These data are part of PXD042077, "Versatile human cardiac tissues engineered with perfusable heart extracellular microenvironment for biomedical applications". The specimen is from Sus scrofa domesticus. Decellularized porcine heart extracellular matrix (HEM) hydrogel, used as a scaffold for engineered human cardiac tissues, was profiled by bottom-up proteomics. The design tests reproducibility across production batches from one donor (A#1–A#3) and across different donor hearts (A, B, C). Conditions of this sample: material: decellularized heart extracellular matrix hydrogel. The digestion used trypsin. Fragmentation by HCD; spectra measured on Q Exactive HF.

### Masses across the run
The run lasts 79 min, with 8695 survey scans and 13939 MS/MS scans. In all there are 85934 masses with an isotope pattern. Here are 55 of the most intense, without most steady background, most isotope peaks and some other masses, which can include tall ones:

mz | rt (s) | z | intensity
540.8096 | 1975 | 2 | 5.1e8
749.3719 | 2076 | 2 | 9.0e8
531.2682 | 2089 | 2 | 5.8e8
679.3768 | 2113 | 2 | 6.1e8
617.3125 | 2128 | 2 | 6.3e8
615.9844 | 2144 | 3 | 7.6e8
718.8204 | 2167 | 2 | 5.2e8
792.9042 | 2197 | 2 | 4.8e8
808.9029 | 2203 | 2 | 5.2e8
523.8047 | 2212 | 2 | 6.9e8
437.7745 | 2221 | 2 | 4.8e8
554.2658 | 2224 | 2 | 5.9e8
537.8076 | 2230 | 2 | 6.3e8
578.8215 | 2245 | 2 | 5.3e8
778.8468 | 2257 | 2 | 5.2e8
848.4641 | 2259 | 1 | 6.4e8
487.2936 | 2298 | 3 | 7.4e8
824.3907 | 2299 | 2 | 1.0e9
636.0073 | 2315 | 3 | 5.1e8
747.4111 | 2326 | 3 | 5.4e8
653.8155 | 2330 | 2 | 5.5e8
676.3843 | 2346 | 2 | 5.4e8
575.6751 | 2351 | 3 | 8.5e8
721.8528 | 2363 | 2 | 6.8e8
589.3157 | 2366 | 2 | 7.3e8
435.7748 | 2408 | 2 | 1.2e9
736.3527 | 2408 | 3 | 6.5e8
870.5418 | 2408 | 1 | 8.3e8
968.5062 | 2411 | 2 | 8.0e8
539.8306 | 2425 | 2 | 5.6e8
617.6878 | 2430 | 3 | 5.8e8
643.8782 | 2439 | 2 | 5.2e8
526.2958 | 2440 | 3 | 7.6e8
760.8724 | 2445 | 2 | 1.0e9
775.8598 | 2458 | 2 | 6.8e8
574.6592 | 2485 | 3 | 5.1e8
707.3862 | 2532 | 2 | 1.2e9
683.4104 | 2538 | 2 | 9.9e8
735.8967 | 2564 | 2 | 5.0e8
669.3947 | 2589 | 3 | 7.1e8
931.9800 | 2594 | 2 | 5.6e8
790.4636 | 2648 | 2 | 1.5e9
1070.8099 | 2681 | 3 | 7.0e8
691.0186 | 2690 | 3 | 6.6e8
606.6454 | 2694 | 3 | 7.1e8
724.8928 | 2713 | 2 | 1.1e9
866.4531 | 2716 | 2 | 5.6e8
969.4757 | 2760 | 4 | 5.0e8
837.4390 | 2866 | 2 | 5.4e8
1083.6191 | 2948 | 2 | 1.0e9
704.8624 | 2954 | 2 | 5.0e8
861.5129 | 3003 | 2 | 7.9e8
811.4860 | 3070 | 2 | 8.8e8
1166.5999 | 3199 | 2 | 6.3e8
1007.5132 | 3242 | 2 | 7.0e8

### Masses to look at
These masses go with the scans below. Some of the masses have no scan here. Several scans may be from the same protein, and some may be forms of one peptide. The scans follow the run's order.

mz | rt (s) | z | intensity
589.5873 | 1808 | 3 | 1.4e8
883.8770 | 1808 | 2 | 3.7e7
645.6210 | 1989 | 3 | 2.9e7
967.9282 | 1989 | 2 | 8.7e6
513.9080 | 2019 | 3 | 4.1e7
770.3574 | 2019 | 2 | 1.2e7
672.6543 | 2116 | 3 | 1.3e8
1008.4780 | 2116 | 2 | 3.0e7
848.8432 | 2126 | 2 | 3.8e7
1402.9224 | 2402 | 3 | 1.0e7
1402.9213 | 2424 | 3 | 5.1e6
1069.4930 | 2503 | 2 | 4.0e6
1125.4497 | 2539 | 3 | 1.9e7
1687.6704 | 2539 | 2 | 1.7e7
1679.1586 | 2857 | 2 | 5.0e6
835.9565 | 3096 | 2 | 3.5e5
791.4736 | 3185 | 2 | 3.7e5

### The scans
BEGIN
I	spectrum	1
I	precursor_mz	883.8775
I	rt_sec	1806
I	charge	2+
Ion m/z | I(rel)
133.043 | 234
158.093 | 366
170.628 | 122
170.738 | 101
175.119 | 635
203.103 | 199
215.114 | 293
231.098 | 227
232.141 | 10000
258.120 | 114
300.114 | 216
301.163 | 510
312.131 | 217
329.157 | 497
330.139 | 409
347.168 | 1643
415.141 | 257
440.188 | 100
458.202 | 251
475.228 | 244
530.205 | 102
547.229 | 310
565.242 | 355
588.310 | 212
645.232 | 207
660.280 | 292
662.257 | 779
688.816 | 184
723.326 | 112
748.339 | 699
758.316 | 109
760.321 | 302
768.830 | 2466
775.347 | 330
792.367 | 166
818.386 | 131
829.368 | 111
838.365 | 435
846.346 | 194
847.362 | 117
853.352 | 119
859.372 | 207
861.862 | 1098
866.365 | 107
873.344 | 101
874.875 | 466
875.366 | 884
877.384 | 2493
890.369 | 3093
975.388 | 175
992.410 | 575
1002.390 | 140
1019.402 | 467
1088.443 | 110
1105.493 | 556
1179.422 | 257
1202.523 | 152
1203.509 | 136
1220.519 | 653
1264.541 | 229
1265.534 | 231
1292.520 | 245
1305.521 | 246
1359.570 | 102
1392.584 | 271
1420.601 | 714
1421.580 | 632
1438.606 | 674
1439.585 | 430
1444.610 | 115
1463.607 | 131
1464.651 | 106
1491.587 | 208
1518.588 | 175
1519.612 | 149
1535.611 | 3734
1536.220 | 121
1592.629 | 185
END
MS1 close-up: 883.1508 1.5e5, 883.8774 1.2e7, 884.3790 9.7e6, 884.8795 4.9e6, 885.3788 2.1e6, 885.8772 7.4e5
Peaks accounted for:
175.119 y1 +R
232.141 y2 +G
347.168 y3 +N(+0.98)
475.228 y4 +Q
588.310 y5 +L
748.339 y6 +C(+57.02)
877.384 y7 +E
992.410 y8 +D
1105.493 y9 +I
1220.519 y10 +D
688.816 y11++ +R
768.830 y12++ +C(+57.02)
231.098 b2 +TE
547.229 b4 +C(+57.02)R
662.257 b5 +D
775.347 b6 +I
890.369 b7 +D
1019.402 b8 +E
1292.520 b10 +C(+57.02)L
1535.611 b12 +QN(+0.98)
1592.629 b13 +G
158.093 y1-NH3
215.114 y2-NH3
329.157 y3-H2O
330.139 y3-NH3
458.202 y4-NH3
859.372 y7-H2O
975.388 y8-NH3
760.321 y12-NH3++
530.205 b4-NH3
645.232 b5-NH3
758.316 b6-NH3
873.344 b7-NH3
1002.390 b8-NH3
1518.588 b12-NH3
203.103 a2
874.875 parent-H2O++
875.366 parent-NH3++
133.043 Imm-C(cam)
Peptide: TEC(+57.02)RDIDEC(+57.02)LQN(+0.98)GR (0.99)
From: Fibrillin-1 (FBN1, Q9TV36)

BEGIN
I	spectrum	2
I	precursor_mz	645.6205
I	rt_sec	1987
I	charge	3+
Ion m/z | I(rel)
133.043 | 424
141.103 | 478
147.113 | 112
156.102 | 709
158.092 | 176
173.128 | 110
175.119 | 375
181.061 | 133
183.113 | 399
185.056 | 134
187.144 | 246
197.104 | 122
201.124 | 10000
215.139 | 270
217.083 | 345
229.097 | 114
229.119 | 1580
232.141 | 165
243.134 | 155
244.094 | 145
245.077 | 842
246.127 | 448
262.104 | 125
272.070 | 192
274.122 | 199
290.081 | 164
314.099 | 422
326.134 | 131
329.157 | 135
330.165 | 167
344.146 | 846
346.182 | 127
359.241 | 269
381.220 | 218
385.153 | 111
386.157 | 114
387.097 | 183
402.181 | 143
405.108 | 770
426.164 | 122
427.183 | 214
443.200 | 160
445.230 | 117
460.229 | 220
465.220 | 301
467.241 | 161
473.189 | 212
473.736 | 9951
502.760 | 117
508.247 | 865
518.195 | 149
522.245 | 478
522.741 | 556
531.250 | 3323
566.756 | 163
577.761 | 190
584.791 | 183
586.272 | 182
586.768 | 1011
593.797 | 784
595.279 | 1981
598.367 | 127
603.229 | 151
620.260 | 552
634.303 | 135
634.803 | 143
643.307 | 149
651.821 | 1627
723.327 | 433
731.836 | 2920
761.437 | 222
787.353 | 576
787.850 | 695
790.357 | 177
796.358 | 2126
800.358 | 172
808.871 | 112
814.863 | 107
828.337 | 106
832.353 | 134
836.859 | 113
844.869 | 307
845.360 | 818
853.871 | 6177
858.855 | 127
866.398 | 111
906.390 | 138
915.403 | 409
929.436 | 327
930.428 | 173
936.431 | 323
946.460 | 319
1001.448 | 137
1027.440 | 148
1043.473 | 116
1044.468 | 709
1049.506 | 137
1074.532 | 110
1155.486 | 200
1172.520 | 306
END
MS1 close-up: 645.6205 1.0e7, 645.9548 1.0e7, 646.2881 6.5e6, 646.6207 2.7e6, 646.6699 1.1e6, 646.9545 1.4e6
Peaks accounted for:
175.119 y1 +R
232.141 y2 +G
346.182 y3 +N
460.229 y4 +N
620.260 y5 +C(+57.02)
445.230 y7++ +RI
946.460 y8 +G
473.736 y8++
531.250 y9++ +N(+0.98)
595.279 y10++ +Q
651.821 y11++ +L
731.836 y12++ +C(+57.02)
796.358 y13++ +E
853.871 y14++ +D
229.119 b2 +DI
344.146 b3 +D
473.189 b4 +E
158.092 y1-NH3
329.157 y3-NH3
443.200 y4-NH3
603.229 y5-NH3
929.436 y8-NH3
465.220 y8-NH3++
1044.468 y9-NH3
522.741 y9-NH3++
1172.520 y10-NH3
586.768 y10-NH3++
643.307 y11-NH3++
723.327 y12-NH3++
787.353 y13-H2O++
787.850 y13-NH3++
844.869 y14-H2O++
845.360 y14-NH3++
326.134 b3-H2O
201.124 a2
217.083 int(DE-CO)
244.094 int(QN(+0.98))
245.077 int(DE)
246.127 int(C(+57.02)L-CO)
272.070 int(EC(+57.02)-H2O)
274.122 int(C(+57.02)L)
290.081 int(EC(+57.02))
387.097 int(DEC(+57.02)-H2O)
402.181 int(C(+57.02)LQ)
405.108 int(DEC(+57.02))
518.195 int(IDEC(+57.02))
133.043 Imm-C(cam)
Peptide: DIDEC(+57.02)LQN(+0.98)GRIC(+57.02)NNGR (0.99)
From: Fibrillin-1 (FBN1, Q9TV36)

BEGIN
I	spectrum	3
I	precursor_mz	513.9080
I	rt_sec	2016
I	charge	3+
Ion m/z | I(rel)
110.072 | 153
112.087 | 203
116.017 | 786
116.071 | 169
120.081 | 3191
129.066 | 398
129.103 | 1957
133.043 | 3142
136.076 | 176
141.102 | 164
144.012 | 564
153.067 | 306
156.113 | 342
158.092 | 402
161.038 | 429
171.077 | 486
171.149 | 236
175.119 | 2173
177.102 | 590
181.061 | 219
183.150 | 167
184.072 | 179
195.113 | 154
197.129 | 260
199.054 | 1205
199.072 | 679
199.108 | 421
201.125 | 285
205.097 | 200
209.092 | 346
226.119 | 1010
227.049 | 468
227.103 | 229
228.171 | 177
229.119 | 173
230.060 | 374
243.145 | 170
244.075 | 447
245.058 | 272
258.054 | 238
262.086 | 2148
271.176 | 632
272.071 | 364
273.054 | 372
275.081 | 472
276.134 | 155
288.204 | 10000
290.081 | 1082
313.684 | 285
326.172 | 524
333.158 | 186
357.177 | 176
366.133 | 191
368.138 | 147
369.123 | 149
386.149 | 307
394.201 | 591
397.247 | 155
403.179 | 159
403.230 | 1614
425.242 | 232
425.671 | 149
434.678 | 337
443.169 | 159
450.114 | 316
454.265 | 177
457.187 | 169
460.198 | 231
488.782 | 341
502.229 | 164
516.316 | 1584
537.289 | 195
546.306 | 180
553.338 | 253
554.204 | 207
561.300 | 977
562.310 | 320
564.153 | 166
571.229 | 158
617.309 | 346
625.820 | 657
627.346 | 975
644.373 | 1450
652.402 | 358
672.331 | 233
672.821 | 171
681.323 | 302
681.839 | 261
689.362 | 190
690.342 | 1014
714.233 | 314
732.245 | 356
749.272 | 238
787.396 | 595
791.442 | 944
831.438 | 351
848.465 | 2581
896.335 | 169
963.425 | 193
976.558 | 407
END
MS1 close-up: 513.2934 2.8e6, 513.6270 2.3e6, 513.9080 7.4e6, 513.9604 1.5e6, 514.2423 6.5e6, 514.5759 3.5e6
Peaks accounted for:
175.119 y1 +R
288.204 y2 +L
403.230 y3 +D
516.316 y4 +L
644.373 y5 +Q
791.442 y6 +F
848.465 y7 +G
976.558 y8 +K
488.782 y8++
625.820 y10++ +C(+57.02)N
690.342 y11++ +E
290.081 b2 +C(+57.02)E
450.114 b3 +C(+57.02)
564.153 b4 +N
749.272 b6 +KG
896.335 b7 +F
158.092 y1-NH3
271.176 y2-NH3
627.346 y5-NH3
313.684 y5-H2O++
831.438 y7-NH3
537.289 y9-NH3++
617.309 y10-NH3++
272.071 b2-H2O
732.245 b6-NH3
366.133 b6-H2O++
133.043 a1
262.086 a2
177.102 int(GF-CO)
201.125 int(LD-CO)
205.097 int(GF)
229.119 int(LD)
243.145 int(NK)
275.081 int(C(+57.02)N)
276.134 int(FQ)
333.158 int(GFQ)
357.177 int(QLD)
403.179 int(C(+57.02)NK)
460.198 int(C(+57.02)NKG)
112.087 Imm-R-NH3
120.081 Imm-F
Peptide: C(+57.02)EC(+57.02)NKGFQLDLR (0.99)
From: Fibrillin-1 (FBN1, Q9TV36)

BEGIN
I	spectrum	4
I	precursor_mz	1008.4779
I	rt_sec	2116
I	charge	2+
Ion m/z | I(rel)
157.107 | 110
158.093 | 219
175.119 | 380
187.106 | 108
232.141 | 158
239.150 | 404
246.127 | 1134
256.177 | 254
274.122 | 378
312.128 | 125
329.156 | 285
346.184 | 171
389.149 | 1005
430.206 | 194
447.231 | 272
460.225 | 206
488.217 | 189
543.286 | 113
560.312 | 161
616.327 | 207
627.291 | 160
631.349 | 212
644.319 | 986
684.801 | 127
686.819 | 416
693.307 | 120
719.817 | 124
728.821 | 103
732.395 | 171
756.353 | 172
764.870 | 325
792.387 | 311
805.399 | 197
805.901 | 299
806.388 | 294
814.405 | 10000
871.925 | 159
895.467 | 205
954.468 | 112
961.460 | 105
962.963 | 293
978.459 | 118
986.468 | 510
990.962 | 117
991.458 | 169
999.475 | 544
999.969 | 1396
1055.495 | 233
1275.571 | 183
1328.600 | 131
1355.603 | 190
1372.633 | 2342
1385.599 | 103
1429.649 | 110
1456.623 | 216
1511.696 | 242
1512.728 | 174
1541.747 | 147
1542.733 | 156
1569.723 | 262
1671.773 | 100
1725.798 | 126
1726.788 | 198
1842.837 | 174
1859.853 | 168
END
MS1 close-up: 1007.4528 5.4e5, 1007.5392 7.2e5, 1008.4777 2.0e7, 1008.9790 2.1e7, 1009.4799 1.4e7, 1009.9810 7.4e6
Peaks accounted for:
175.119 y1 +R
232.141 y2 +G
346.184 y3 +N
447.231 y4 +T
560.312 y5 +L
631.349 y6 +A
732.395 y7 +T
895.467 y8 +Y
1055.495 y9 +C(+57.02)
1275.571 y11 +GY
1372.633 y12 +P
686.819 y12++
764.870 y13++ +R
814.405 y14++ +V
871.925 y15++ +D
274.122 b2 +C(+57.02)I
389.149 b3 +D
488.217 b4 +V
644.319 b5 +R
961.460 b8 +PGY
1385.599 b11 +C(+57.02)YT
693.307 b11++
1456.623 b12 +A
728.821 b12++
1569.723 b13 +L
157.107 y1-H2O
158.093 y1-NH3
329.156 y3-NH3
430.206 y4-NH3
543.286 y5-NH3
1355.603 y12-NH3
1511.696 y13-NH3
756.353 y13-NH3++
805.399 y14-H2O++
1725.798 y15-NH3
627.291 b5-NH3
719.817 b12-H2O++
246.127 a2
460.225 a4
616.327 a5
999.475 parent-H2O++
999.969 parent-NH3++
256.177 int(VR)
805.901 y14-H2O++ isotope
1726.788 y15-NH3 isotope
Peptide: C(+57.02)IDVRPGYC(+57.02)YTALTNGR (0.99)
From: Fibrillin-1 (FBN1, Q9TV36)

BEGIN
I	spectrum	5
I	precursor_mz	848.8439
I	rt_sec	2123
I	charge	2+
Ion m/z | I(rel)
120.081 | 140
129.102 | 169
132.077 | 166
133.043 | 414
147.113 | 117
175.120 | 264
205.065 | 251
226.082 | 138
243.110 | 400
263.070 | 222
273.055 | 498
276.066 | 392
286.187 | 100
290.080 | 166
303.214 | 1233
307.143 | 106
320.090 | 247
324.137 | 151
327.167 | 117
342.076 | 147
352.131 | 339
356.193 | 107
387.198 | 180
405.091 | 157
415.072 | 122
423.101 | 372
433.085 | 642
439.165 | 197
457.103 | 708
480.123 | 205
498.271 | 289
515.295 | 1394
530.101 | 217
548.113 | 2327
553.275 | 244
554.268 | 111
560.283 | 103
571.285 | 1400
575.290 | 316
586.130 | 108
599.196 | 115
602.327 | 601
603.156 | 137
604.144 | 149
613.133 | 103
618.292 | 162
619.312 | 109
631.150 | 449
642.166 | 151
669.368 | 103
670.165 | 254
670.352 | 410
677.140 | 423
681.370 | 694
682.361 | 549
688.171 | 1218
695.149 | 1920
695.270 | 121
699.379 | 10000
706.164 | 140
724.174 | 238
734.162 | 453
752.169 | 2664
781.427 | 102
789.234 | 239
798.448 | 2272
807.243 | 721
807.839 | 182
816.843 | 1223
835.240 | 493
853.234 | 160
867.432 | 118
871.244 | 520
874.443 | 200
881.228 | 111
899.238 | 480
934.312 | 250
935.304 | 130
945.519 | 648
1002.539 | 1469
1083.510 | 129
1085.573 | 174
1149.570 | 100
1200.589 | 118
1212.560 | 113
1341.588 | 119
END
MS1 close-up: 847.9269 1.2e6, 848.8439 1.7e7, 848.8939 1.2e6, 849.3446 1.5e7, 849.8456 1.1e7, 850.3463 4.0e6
Peaks accounted for:
147.113 y1 +K
303.214 y2 +R
515.295 y4 +PD
602.327 y5 +S
699.379 y6 +P
798.448 y7 +V
945.519 y8 +F
1002.539 y9 +G
1149.570 y10 +M(+15.99)
575.290 y10++
273.055 b2 +C(+39.99)E
433.085 b3 +C(+57.02)
548.113 b4 +D
695.149 b5 +M(+15.99)
752.169 b6 +G
899.238 b7 +F
129.102 y1-H2O
286.187 y2-NH3
498.271 y4-NH3
681.370 y6-H2O
781.427 y7-NH3
1085.573 y10-CH4SO
415.072 b3-H2O
530.101 b4-H2O
631.150 b5-CH4SO
677.140 b5-H2O
688.171 b6-CH4SO
734.162 b6-H2O
835.240 b7-CH4SO
881.228 b7-H2O
934.312 b8-CH4SO
405.091 a3
724.174 a6
871.244 a7
816.843 parent-CH4SO++
205.065 int(M(+15.99)G)
263.070 int(DM(+15.99))
276.066 int(C(+57.02)D)
290.080 int(EC(+57.02))
320.090 int(DM(+15.99)G)
352.131 int(M(+15.99)GF)
423.101 int(C(+57.02)DM(+15.99))
480.123 int(C(+57.02)DM(+15.99)G)
553.275 int(PSPDR)
120.081 Imm-F
133.043 Imm-C(cam)
Peptide: C(+39.99)EC(+57.02)DM(+15.99)GFVPSPDRK (0.75); or another sequence or form (0.25)
From: a variant or close relative of Fibrillin-1 (FBN1, Q9TV36), if the peptide is right

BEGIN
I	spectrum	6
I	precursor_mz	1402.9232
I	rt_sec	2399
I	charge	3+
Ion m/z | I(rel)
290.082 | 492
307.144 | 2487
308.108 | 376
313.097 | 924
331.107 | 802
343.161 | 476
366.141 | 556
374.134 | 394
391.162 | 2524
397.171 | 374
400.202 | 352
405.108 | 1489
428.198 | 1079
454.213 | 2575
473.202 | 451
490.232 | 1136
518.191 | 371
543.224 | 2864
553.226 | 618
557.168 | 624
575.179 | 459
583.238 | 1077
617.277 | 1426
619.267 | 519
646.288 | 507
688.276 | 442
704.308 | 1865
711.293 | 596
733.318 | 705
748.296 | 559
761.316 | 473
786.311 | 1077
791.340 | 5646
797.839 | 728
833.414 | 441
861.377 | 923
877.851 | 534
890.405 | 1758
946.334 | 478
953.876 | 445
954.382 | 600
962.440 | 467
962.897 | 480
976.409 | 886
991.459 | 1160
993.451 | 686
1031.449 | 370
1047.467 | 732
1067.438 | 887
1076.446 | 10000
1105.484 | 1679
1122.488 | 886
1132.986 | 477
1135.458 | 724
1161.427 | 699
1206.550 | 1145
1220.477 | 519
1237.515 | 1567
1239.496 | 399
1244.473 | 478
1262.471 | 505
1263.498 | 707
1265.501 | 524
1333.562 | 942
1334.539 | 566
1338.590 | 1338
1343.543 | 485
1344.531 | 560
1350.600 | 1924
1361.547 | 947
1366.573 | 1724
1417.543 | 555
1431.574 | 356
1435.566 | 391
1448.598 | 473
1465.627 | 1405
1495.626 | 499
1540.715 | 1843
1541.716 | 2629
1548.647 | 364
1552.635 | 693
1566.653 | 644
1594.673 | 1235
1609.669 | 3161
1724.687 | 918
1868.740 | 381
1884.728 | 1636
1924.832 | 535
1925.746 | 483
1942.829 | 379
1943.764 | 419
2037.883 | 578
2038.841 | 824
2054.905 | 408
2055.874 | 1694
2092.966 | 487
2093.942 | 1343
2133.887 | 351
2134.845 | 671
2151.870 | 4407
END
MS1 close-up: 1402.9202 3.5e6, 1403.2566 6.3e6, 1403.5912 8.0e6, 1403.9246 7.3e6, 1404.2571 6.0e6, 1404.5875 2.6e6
Peaks accounted for:
307.144 y2 +C(+57.02)K
454.213 y3 +F
617.277 y4 +Y
704.308 y5 +S
791.340 y6 +S
890.405 y7 +V
991.459 y8 +T
1105.484 y9 +N
1206.550 y10 +T
1366.573 y11 +C(+57.02)
1495.626 y12 +E
1552.635 y13 +G
1609.669 y14 +G
1724.687 y15 +D
1884.728 y16 +C(+57.02)
2151.870 y19 +PGI
1076.446 y19++
1132.986 y20++ +I
391.162 b3 +FNE
490.232 b4 +V
833.414 b7 +SQK
993.451 b8 +C(+57.02)
1122.488 b9 +E
1237.515 b10 +D
619.267 b10++
1350.600 b11 +I
1465.627 b12 +D
733.318 b12++
1594.673 b13 +E
797.839 b13++
877.851 b14++ +C(+57.02)
2055.874 b17 +STI
2133.887 y19-H2O
2134.845 y19-NH3
1067.438 y19-H2O++
374.134 b3-NH3
473.202 b4-NH3
976.409 b8-NH3
1220.477 b10-NH3
1333.562 b11-NH3
1448.598 b12-NH3
1925.746 b16-NH3
962.897 b16-H2O++
2037.883 b17-H2O
2038.841 b17-NH3
1868.740 b33-NH3++
290.082 int(C(+57.02)E)
308.108 int(FC(+57.02))
343.161 int(NEV)
405.108 int(C(+57.02)ED)
428.198 int(PGIC(+57.02))
518.191 int(C(+57.02)EDI)
543.224 int(PGIC(+57.02)D)
Peptide: FNEVSQKC(+57.02)EDIDEC(+57.02)STIPGIC(+57.02)DGGEC(+57.02)TNTVSSYFC(+57.02)K (0.98)
From: Fibrillin-1 (FBN1, Q9TV36)

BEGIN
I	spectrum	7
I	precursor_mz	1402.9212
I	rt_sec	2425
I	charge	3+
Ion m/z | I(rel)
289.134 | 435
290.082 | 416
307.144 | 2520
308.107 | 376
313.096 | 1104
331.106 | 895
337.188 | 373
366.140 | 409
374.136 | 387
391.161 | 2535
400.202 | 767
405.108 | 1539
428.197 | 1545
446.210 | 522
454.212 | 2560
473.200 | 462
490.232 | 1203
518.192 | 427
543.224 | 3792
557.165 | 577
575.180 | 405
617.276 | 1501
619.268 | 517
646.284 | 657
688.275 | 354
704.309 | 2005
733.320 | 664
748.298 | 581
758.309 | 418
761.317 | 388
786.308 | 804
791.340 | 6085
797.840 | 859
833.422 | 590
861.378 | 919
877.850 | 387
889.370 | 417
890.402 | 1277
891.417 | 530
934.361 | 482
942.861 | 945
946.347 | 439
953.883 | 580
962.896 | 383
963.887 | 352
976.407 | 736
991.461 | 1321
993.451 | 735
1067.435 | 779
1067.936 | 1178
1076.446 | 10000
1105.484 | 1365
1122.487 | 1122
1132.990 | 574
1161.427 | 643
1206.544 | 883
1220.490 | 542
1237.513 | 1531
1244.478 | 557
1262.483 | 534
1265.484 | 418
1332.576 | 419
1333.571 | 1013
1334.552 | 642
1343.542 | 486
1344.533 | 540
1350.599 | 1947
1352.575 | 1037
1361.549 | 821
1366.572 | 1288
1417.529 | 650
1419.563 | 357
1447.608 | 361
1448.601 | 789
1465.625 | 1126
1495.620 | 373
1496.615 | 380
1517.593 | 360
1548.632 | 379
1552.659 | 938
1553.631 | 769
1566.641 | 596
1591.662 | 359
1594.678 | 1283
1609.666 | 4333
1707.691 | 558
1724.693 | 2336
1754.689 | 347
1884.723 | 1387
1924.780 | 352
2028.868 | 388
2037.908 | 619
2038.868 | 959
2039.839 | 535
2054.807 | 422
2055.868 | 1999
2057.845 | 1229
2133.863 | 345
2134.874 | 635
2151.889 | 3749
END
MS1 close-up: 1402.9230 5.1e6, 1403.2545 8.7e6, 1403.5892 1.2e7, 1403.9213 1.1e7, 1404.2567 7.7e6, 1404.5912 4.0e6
The same precursor as scan 6 and at about the same time. Shared peaks include scan 6's y12, y13, y14, y15, y16, y19, y19++ and y20++.
Peaks accounted for:
307.144 y2 +C(+57.02)K
454.212 y3 +F
617.276 y4 +Y
704.309 y5 +S
791.340 y6 +S
890.402 y7 +V
991.461 y8 +T
1105.484 y9 +N
1206.544 y10 +T
1366.572 y11 +C(+57.02)
1495.620 y12 +E
748.298 y12++
1552.659 y13 +G
1609.666 y14 +G
1724.693 y15 +D
1884.723 y16 +C(+57.02)
942.861 y16++
2054.807 y18 +GI
2151.889 y19 +P
1076.446 y19++
1132.990 y20++ +I
391.161 b3 +FNE
490.232 b4 +V
833.422 b7 +SQK
993.451 b8 +C(+57.02)
1122.487 b9 +E
1237.513 b10 +D
619.268 b10++
1350.599 b11 +I
1465.625 b12 +D
733.320 b12++
1594.678 b13 +E
797.840 b13++
1754.689 b14 +C(+57.02)
877.850 b14++
2055.868 b17 +STI
289.134 y2-H2O
1591.662 y14-H2O
1707.691 y15-NH3
934.361 y16-NH3++
2133.863 y19-H2O
1067.435 y19-H2O++
374.136 b3-NH3
473.200 b4-NH3
976.407 b8-NH3
1220.490 b10-NH3
1332.576 b11-H2O
1333.571 b11-NH3
1447.608 b12-H2O
1448.601 b12-NH3
1924.780 b16-H2O
962.896 b16-H2O++
2038.868 b17-NH3
2134.874 b18-H2O
290.082 int(C(+57.02)E)
308.107 int(FC(+57.02))
405.108 int(C(+57.02)ED)
428.197 int(PGIC(+57.02))
518.192 int(C(+57.02)EDI)
543.224 int(PGIC(+57.02)D)
1067.936 y19-H2O++ isotope
1496.615 y12 isotope
Peptide: FNEVSQKC(+57.02)EDIDEC(+57.02)STIPGIC(+57.02)DGGEC(+57.02)TNTVSSYFC(+57.02)K (0.98)
From: Fibrillin-1 (FBN1, Q9TV36)

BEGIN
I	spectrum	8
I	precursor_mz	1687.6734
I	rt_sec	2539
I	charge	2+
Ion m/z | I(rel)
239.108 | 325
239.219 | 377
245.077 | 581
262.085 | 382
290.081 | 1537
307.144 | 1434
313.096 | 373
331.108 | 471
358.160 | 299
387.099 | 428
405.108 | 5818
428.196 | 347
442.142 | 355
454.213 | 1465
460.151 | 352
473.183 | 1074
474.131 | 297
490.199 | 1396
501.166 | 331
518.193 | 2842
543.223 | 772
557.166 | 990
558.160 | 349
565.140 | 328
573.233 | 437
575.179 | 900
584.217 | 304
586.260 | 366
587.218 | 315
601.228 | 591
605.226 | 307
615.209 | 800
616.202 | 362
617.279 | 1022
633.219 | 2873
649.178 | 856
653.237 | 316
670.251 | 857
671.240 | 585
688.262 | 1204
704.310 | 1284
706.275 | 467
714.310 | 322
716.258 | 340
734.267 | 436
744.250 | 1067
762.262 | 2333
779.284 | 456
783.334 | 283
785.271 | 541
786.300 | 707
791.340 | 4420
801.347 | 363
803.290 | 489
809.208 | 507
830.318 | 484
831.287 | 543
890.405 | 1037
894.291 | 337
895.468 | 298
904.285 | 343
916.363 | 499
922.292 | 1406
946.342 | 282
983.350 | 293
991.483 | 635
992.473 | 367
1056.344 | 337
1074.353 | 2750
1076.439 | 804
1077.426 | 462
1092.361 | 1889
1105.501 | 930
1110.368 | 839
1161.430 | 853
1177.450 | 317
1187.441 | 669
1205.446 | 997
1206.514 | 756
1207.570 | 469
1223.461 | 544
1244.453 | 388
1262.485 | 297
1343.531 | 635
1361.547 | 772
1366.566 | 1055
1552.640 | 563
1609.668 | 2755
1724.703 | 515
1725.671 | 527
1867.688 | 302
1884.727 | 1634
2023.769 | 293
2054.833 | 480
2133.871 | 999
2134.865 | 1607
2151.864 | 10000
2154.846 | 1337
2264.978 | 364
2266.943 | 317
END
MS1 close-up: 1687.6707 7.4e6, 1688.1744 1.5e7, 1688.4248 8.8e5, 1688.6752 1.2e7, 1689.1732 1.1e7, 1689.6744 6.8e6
Compared with scan 7, the neutral mass is about 832.41 Da lighter. Recurring here: that scan's y11, y13, y14, y15, y16, y18, y19 and y19++. Shifted by that mass: that scan's b9 to 290.081 (b2 here), b10 to 405.108 (b3 here), b11 to 518.193 (b4 here), b12 to 633.219 (b5 here), b13 to 762.262 (b6 here).
Peaks accounted for:
307.144 y2 +C(+57.02)K
454.213 y3 +F
617.279 y4 +Y
704.310 y5 +S
791.340 y6 +S
890.405 y7 +V
1105.501 y9 +NT
1366.566 y11 +C(+57.02)T
1552.640 y13 +GE
1609.668 y14 +G
1724.703 y15 +D
1884.727 y16 +C(+57.02)
2054.833 y18 +GI
2151.864 y19 +P
1076.439 y19++
2264.978 y20 +I
290.081 b2 +C(+57.02)E
405.108 b3 +D
518.193 b4 +I
633.219 b5 +D
762.262 b6 +E
922.292 b7 +C(+57.02)
1110.368 b9 +ST
1223.461 b10 +I
1867.688 y16-NH3
2133.871 y19-H2O
2134.865 y19-NH3
387.099 b3-H2O
615.209 b5-H2O
744.250 b6-H2O
904.285 b7-H2O
1092.361 b9-H2O
1205.446 b10-H2O
262.085 a2
490.199 a4
605.226 a5
734.267 a6
245.077 int(ED)
358.160 int(EDI)
428.196 int(PGIC(+57.02))
543.223 int(PGIC(+57.02)D)
Peptide: C(+57.02)EDIDEC(+57.02)STIPGIC(+57.02)DGGEC(+57.02)TNTVSSYFC(+57.02)K (0.99)
From: Fibrillin-1 (FBN1, Q9TV36)

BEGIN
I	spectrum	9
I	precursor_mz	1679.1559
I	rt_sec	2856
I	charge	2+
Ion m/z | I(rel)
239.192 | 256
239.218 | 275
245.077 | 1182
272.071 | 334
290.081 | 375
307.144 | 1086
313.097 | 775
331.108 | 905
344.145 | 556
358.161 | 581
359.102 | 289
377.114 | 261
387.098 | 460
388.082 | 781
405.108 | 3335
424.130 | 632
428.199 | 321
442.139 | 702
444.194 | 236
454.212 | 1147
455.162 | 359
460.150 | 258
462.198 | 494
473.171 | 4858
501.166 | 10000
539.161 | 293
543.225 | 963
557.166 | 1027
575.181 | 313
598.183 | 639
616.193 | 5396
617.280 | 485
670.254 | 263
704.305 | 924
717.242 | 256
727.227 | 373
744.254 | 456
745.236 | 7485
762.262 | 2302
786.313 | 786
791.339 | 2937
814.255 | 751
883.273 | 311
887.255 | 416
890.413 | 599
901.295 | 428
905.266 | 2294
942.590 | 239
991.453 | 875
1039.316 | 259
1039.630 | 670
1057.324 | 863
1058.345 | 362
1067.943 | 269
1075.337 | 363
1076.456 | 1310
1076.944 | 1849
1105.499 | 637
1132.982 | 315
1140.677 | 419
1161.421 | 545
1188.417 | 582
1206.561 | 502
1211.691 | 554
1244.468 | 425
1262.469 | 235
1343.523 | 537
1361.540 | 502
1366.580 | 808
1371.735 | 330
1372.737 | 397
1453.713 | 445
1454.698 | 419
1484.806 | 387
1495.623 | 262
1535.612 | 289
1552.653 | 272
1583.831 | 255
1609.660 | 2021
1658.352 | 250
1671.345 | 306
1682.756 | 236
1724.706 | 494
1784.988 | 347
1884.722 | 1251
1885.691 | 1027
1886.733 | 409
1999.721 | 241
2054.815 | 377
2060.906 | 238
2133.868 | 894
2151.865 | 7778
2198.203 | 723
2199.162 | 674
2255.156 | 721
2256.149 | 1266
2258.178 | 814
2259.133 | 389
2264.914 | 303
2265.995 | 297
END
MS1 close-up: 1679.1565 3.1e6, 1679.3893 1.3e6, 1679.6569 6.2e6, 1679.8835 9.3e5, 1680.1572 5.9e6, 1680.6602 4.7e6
Against scan 8, the neutral mass is about 17.03 Da lighter. The peaks in common include scan 8's y11, y13, y14, y15, y16, y18, y19 and y19++. Moved by the same mass: scan 8's b3 to 388.082, b4 to 501.166, b5 to 616.193, b6 to 745.236, b7 to 905.266.
Peaks accounted for:
307.144 y2 +C(+57.02)K
454.212 y3 +F
617.280 y4 +Y
704.305 y5 +S
791.339 y6 +S
890.413 y7 +V
991.453 y8 +T
1105.499 y9 +N
1206.561 y10 +T
1366.580 y11 +C(+57.02)
1495.623 y12 +E
1552.653 y13 +G
1609.660 y14 +G
1724.706 y15 +D
1884.722 y16 +C(+57.02)
2054.815 y18 +GI
2151.865 y19 +P
1076.456 y19++
1132.982 y20++ +I
388.082 b3 +C(+39.99)ED
501.166 b4 +I
616.193 b5 +D
745.236 b6 +E
905.266 b7 +C(+57.02)
1535.612 y13-NH3
2133.868 y19-H2O
1067.943 y19-NH3++
598.183 b5-H2O
727.227 b6-H2O
887.255 b7-H2O
1075.337 b9-H2O
1188.417 b10-H2O
473.171 a4
717.242 a6
245.077 int(ED)
272.071 int(EC(+57.02)-H2O)
290.081 int(EC(+57.02))
344.145 int(DID)
358.161 int(EDI)
359.102 int(EC(+57.02)S-H2O)
377.114 int(EC(+57.02)S)
387.098 int(DEC(+57.02)-H2O)
405.108 int(DEC(+57.02))
428.199 int(PGIC(+57.02))
543.225 int(PGIC(+57.02)D)
Peptide: C(+39.99)EDIDEC(+57.02)STIPGIC(+57.02)DGGEC(+57.02)TNTVSSYFC(+57.02)K (0.70); or another sequence or form (0.30)
From: Fibrillin-1 (FBN1, Q9TV36), if the peptide is right

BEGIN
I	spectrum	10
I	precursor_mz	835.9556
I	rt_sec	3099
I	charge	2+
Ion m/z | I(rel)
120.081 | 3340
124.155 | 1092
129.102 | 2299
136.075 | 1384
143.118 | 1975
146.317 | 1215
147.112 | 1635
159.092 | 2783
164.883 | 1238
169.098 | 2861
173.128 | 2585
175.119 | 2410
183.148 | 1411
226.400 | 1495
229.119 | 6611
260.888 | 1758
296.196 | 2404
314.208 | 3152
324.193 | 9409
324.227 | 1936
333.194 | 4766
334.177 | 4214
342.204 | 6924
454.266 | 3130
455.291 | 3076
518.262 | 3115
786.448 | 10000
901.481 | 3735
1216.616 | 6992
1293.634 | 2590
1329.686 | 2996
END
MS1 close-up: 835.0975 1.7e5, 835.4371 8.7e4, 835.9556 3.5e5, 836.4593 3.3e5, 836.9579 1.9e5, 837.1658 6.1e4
Peaks accounted for:
147.112 y1 +K
333.194 y2 +W
786.448 y6
901.481 y7 +D
1216.616 y10 +SDL
1329.686 y11 +I
229.119 b2 +(+42.01)-VS
342.204 b3 +L
455.291 b4 +I
129.102 y1-H2O
324.193 b3-H2O
314.208 a3
454.266 int(DPLK)
159.092 Imm-W
Peptide: (+42.01)-VSLISDLDPLKDWK (0.99)
From: CUGBP Elav-like family member 2 (CELF2, A0A4X1TG54)

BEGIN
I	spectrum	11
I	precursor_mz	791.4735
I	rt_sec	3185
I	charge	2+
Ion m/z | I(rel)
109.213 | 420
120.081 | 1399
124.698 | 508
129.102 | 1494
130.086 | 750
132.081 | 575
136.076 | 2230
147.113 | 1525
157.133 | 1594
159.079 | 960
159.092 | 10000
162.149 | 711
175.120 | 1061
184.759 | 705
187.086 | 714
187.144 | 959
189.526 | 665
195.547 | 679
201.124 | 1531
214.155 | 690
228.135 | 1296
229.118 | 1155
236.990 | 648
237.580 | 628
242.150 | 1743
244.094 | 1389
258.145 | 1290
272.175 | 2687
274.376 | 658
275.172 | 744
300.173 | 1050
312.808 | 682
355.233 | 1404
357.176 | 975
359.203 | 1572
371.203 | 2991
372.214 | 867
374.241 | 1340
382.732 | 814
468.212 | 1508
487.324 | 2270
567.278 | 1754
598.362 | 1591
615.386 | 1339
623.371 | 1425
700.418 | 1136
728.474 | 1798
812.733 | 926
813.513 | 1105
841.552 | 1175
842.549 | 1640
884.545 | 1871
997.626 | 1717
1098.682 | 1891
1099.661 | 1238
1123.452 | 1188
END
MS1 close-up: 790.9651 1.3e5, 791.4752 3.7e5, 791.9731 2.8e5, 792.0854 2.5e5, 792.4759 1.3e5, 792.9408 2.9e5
Peaks accounted for:
147.113 y1 +K
275.172 y2 +Q
374.241 y3 +V
487.324 y4 +L
615.386 y5 +Q
728.474 y6 +L
841.552 y7 +L
129.102 y1-H2O
130.086 y1-NH3
258.145 y2-NH3
598.362 y5-NH3
157.133 a2
355.233 int(QLL)
159.092 Imm-W
Peptide: ALWLEQLLQLVQK (0.99)
From: [F-actin]-monooxygenase MICAL1 (MICAL1, A0A8D0KH97)

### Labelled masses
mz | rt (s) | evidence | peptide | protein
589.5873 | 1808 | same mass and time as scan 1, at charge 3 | TEC(+57.02)RDIDEC(+57.02)LQN(+0.98)GR | FBN1
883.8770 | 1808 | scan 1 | TEC(+57.02)RDIDEC(+57.02)LQN(+0.98)GR | FBN1
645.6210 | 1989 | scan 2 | DIDEC(+57.02)LQN(+0.98)GRIC(+57.02)NNGR | FBN1
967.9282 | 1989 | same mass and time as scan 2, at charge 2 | DIDEC(+57.02)LQN(+0.98)GRIC(+57.02)NNGR | FBN1
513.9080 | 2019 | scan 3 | C(+57.02)EC(+57.02)NKGFQLDLR | FBN1
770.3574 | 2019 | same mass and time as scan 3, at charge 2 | C(+57.02)EC(+57.02)NKGFQLDLR | FBN1
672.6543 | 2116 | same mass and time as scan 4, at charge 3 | C(+57.02)IDVRPGYC(+57.02)YTALTNGR | FBN1
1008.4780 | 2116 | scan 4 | C(+57.02)IDVRPGYC(+57.02)YTALTNGR | FBN1
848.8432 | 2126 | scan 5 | C(+39.99)EC(+57.02)DM(+15.99)GFVPSPDRK (uncertain) | a variant or close relative of FBN1, if the peptide is right
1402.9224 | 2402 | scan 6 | FNEVSQKC(+57.02)EDIDEC(+57.02)STIPGIC(+57.02)DGGEC(+57.02)TNTVSSYFC(+57.02)K | FBN1
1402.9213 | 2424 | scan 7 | FNEVSQKC(+57.02)EDIDEC(+57.02)STIPGIC(+57.02)DGGEC(+57.02)TNTVSSYFC(+57.02)K | FBN1
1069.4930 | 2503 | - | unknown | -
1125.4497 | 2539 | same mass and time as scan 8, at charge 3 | C(+57.02)EDIDEC(+57.02)STIPGIC(+57.02)DGGEC(+57.02)TNTVSSYFC(+57.02)K | FBN1
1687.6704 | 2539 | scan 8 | C(+57.02)EDIDEC(+57.02)STIPGIC(+57.02)DGGEC(+57.02)TNTVSSYFC(+57.02)K | FBN1
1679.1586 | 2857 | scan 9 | C(+39.99)EDIDEC(+57.02)STIPGIC(+57.02)DGGEC(+57.02)TNTVSSYFC(+57.02)K (uncertain) | FBN1, if the peptide is right
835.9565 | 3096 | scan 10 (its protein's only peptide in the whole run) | (+42.01)-VSLISDLDPLKDWK | CELF2 (rests on one peptide)
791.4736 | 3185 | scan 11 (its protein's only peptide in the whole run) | ALWLEQLLQLVQK | MICAL1 (rests on one peptide)

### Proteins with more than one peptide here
- Scans 1, 2, 3, 4, 6, 7 and 8: 6 peptides of Fibrillin-1 (FBN1, Q9TV36). These scans cover residues 279-314, 328-344, 474-485 and 526-545 of its 2871 residues. Scans 5 and 9 may belong here too.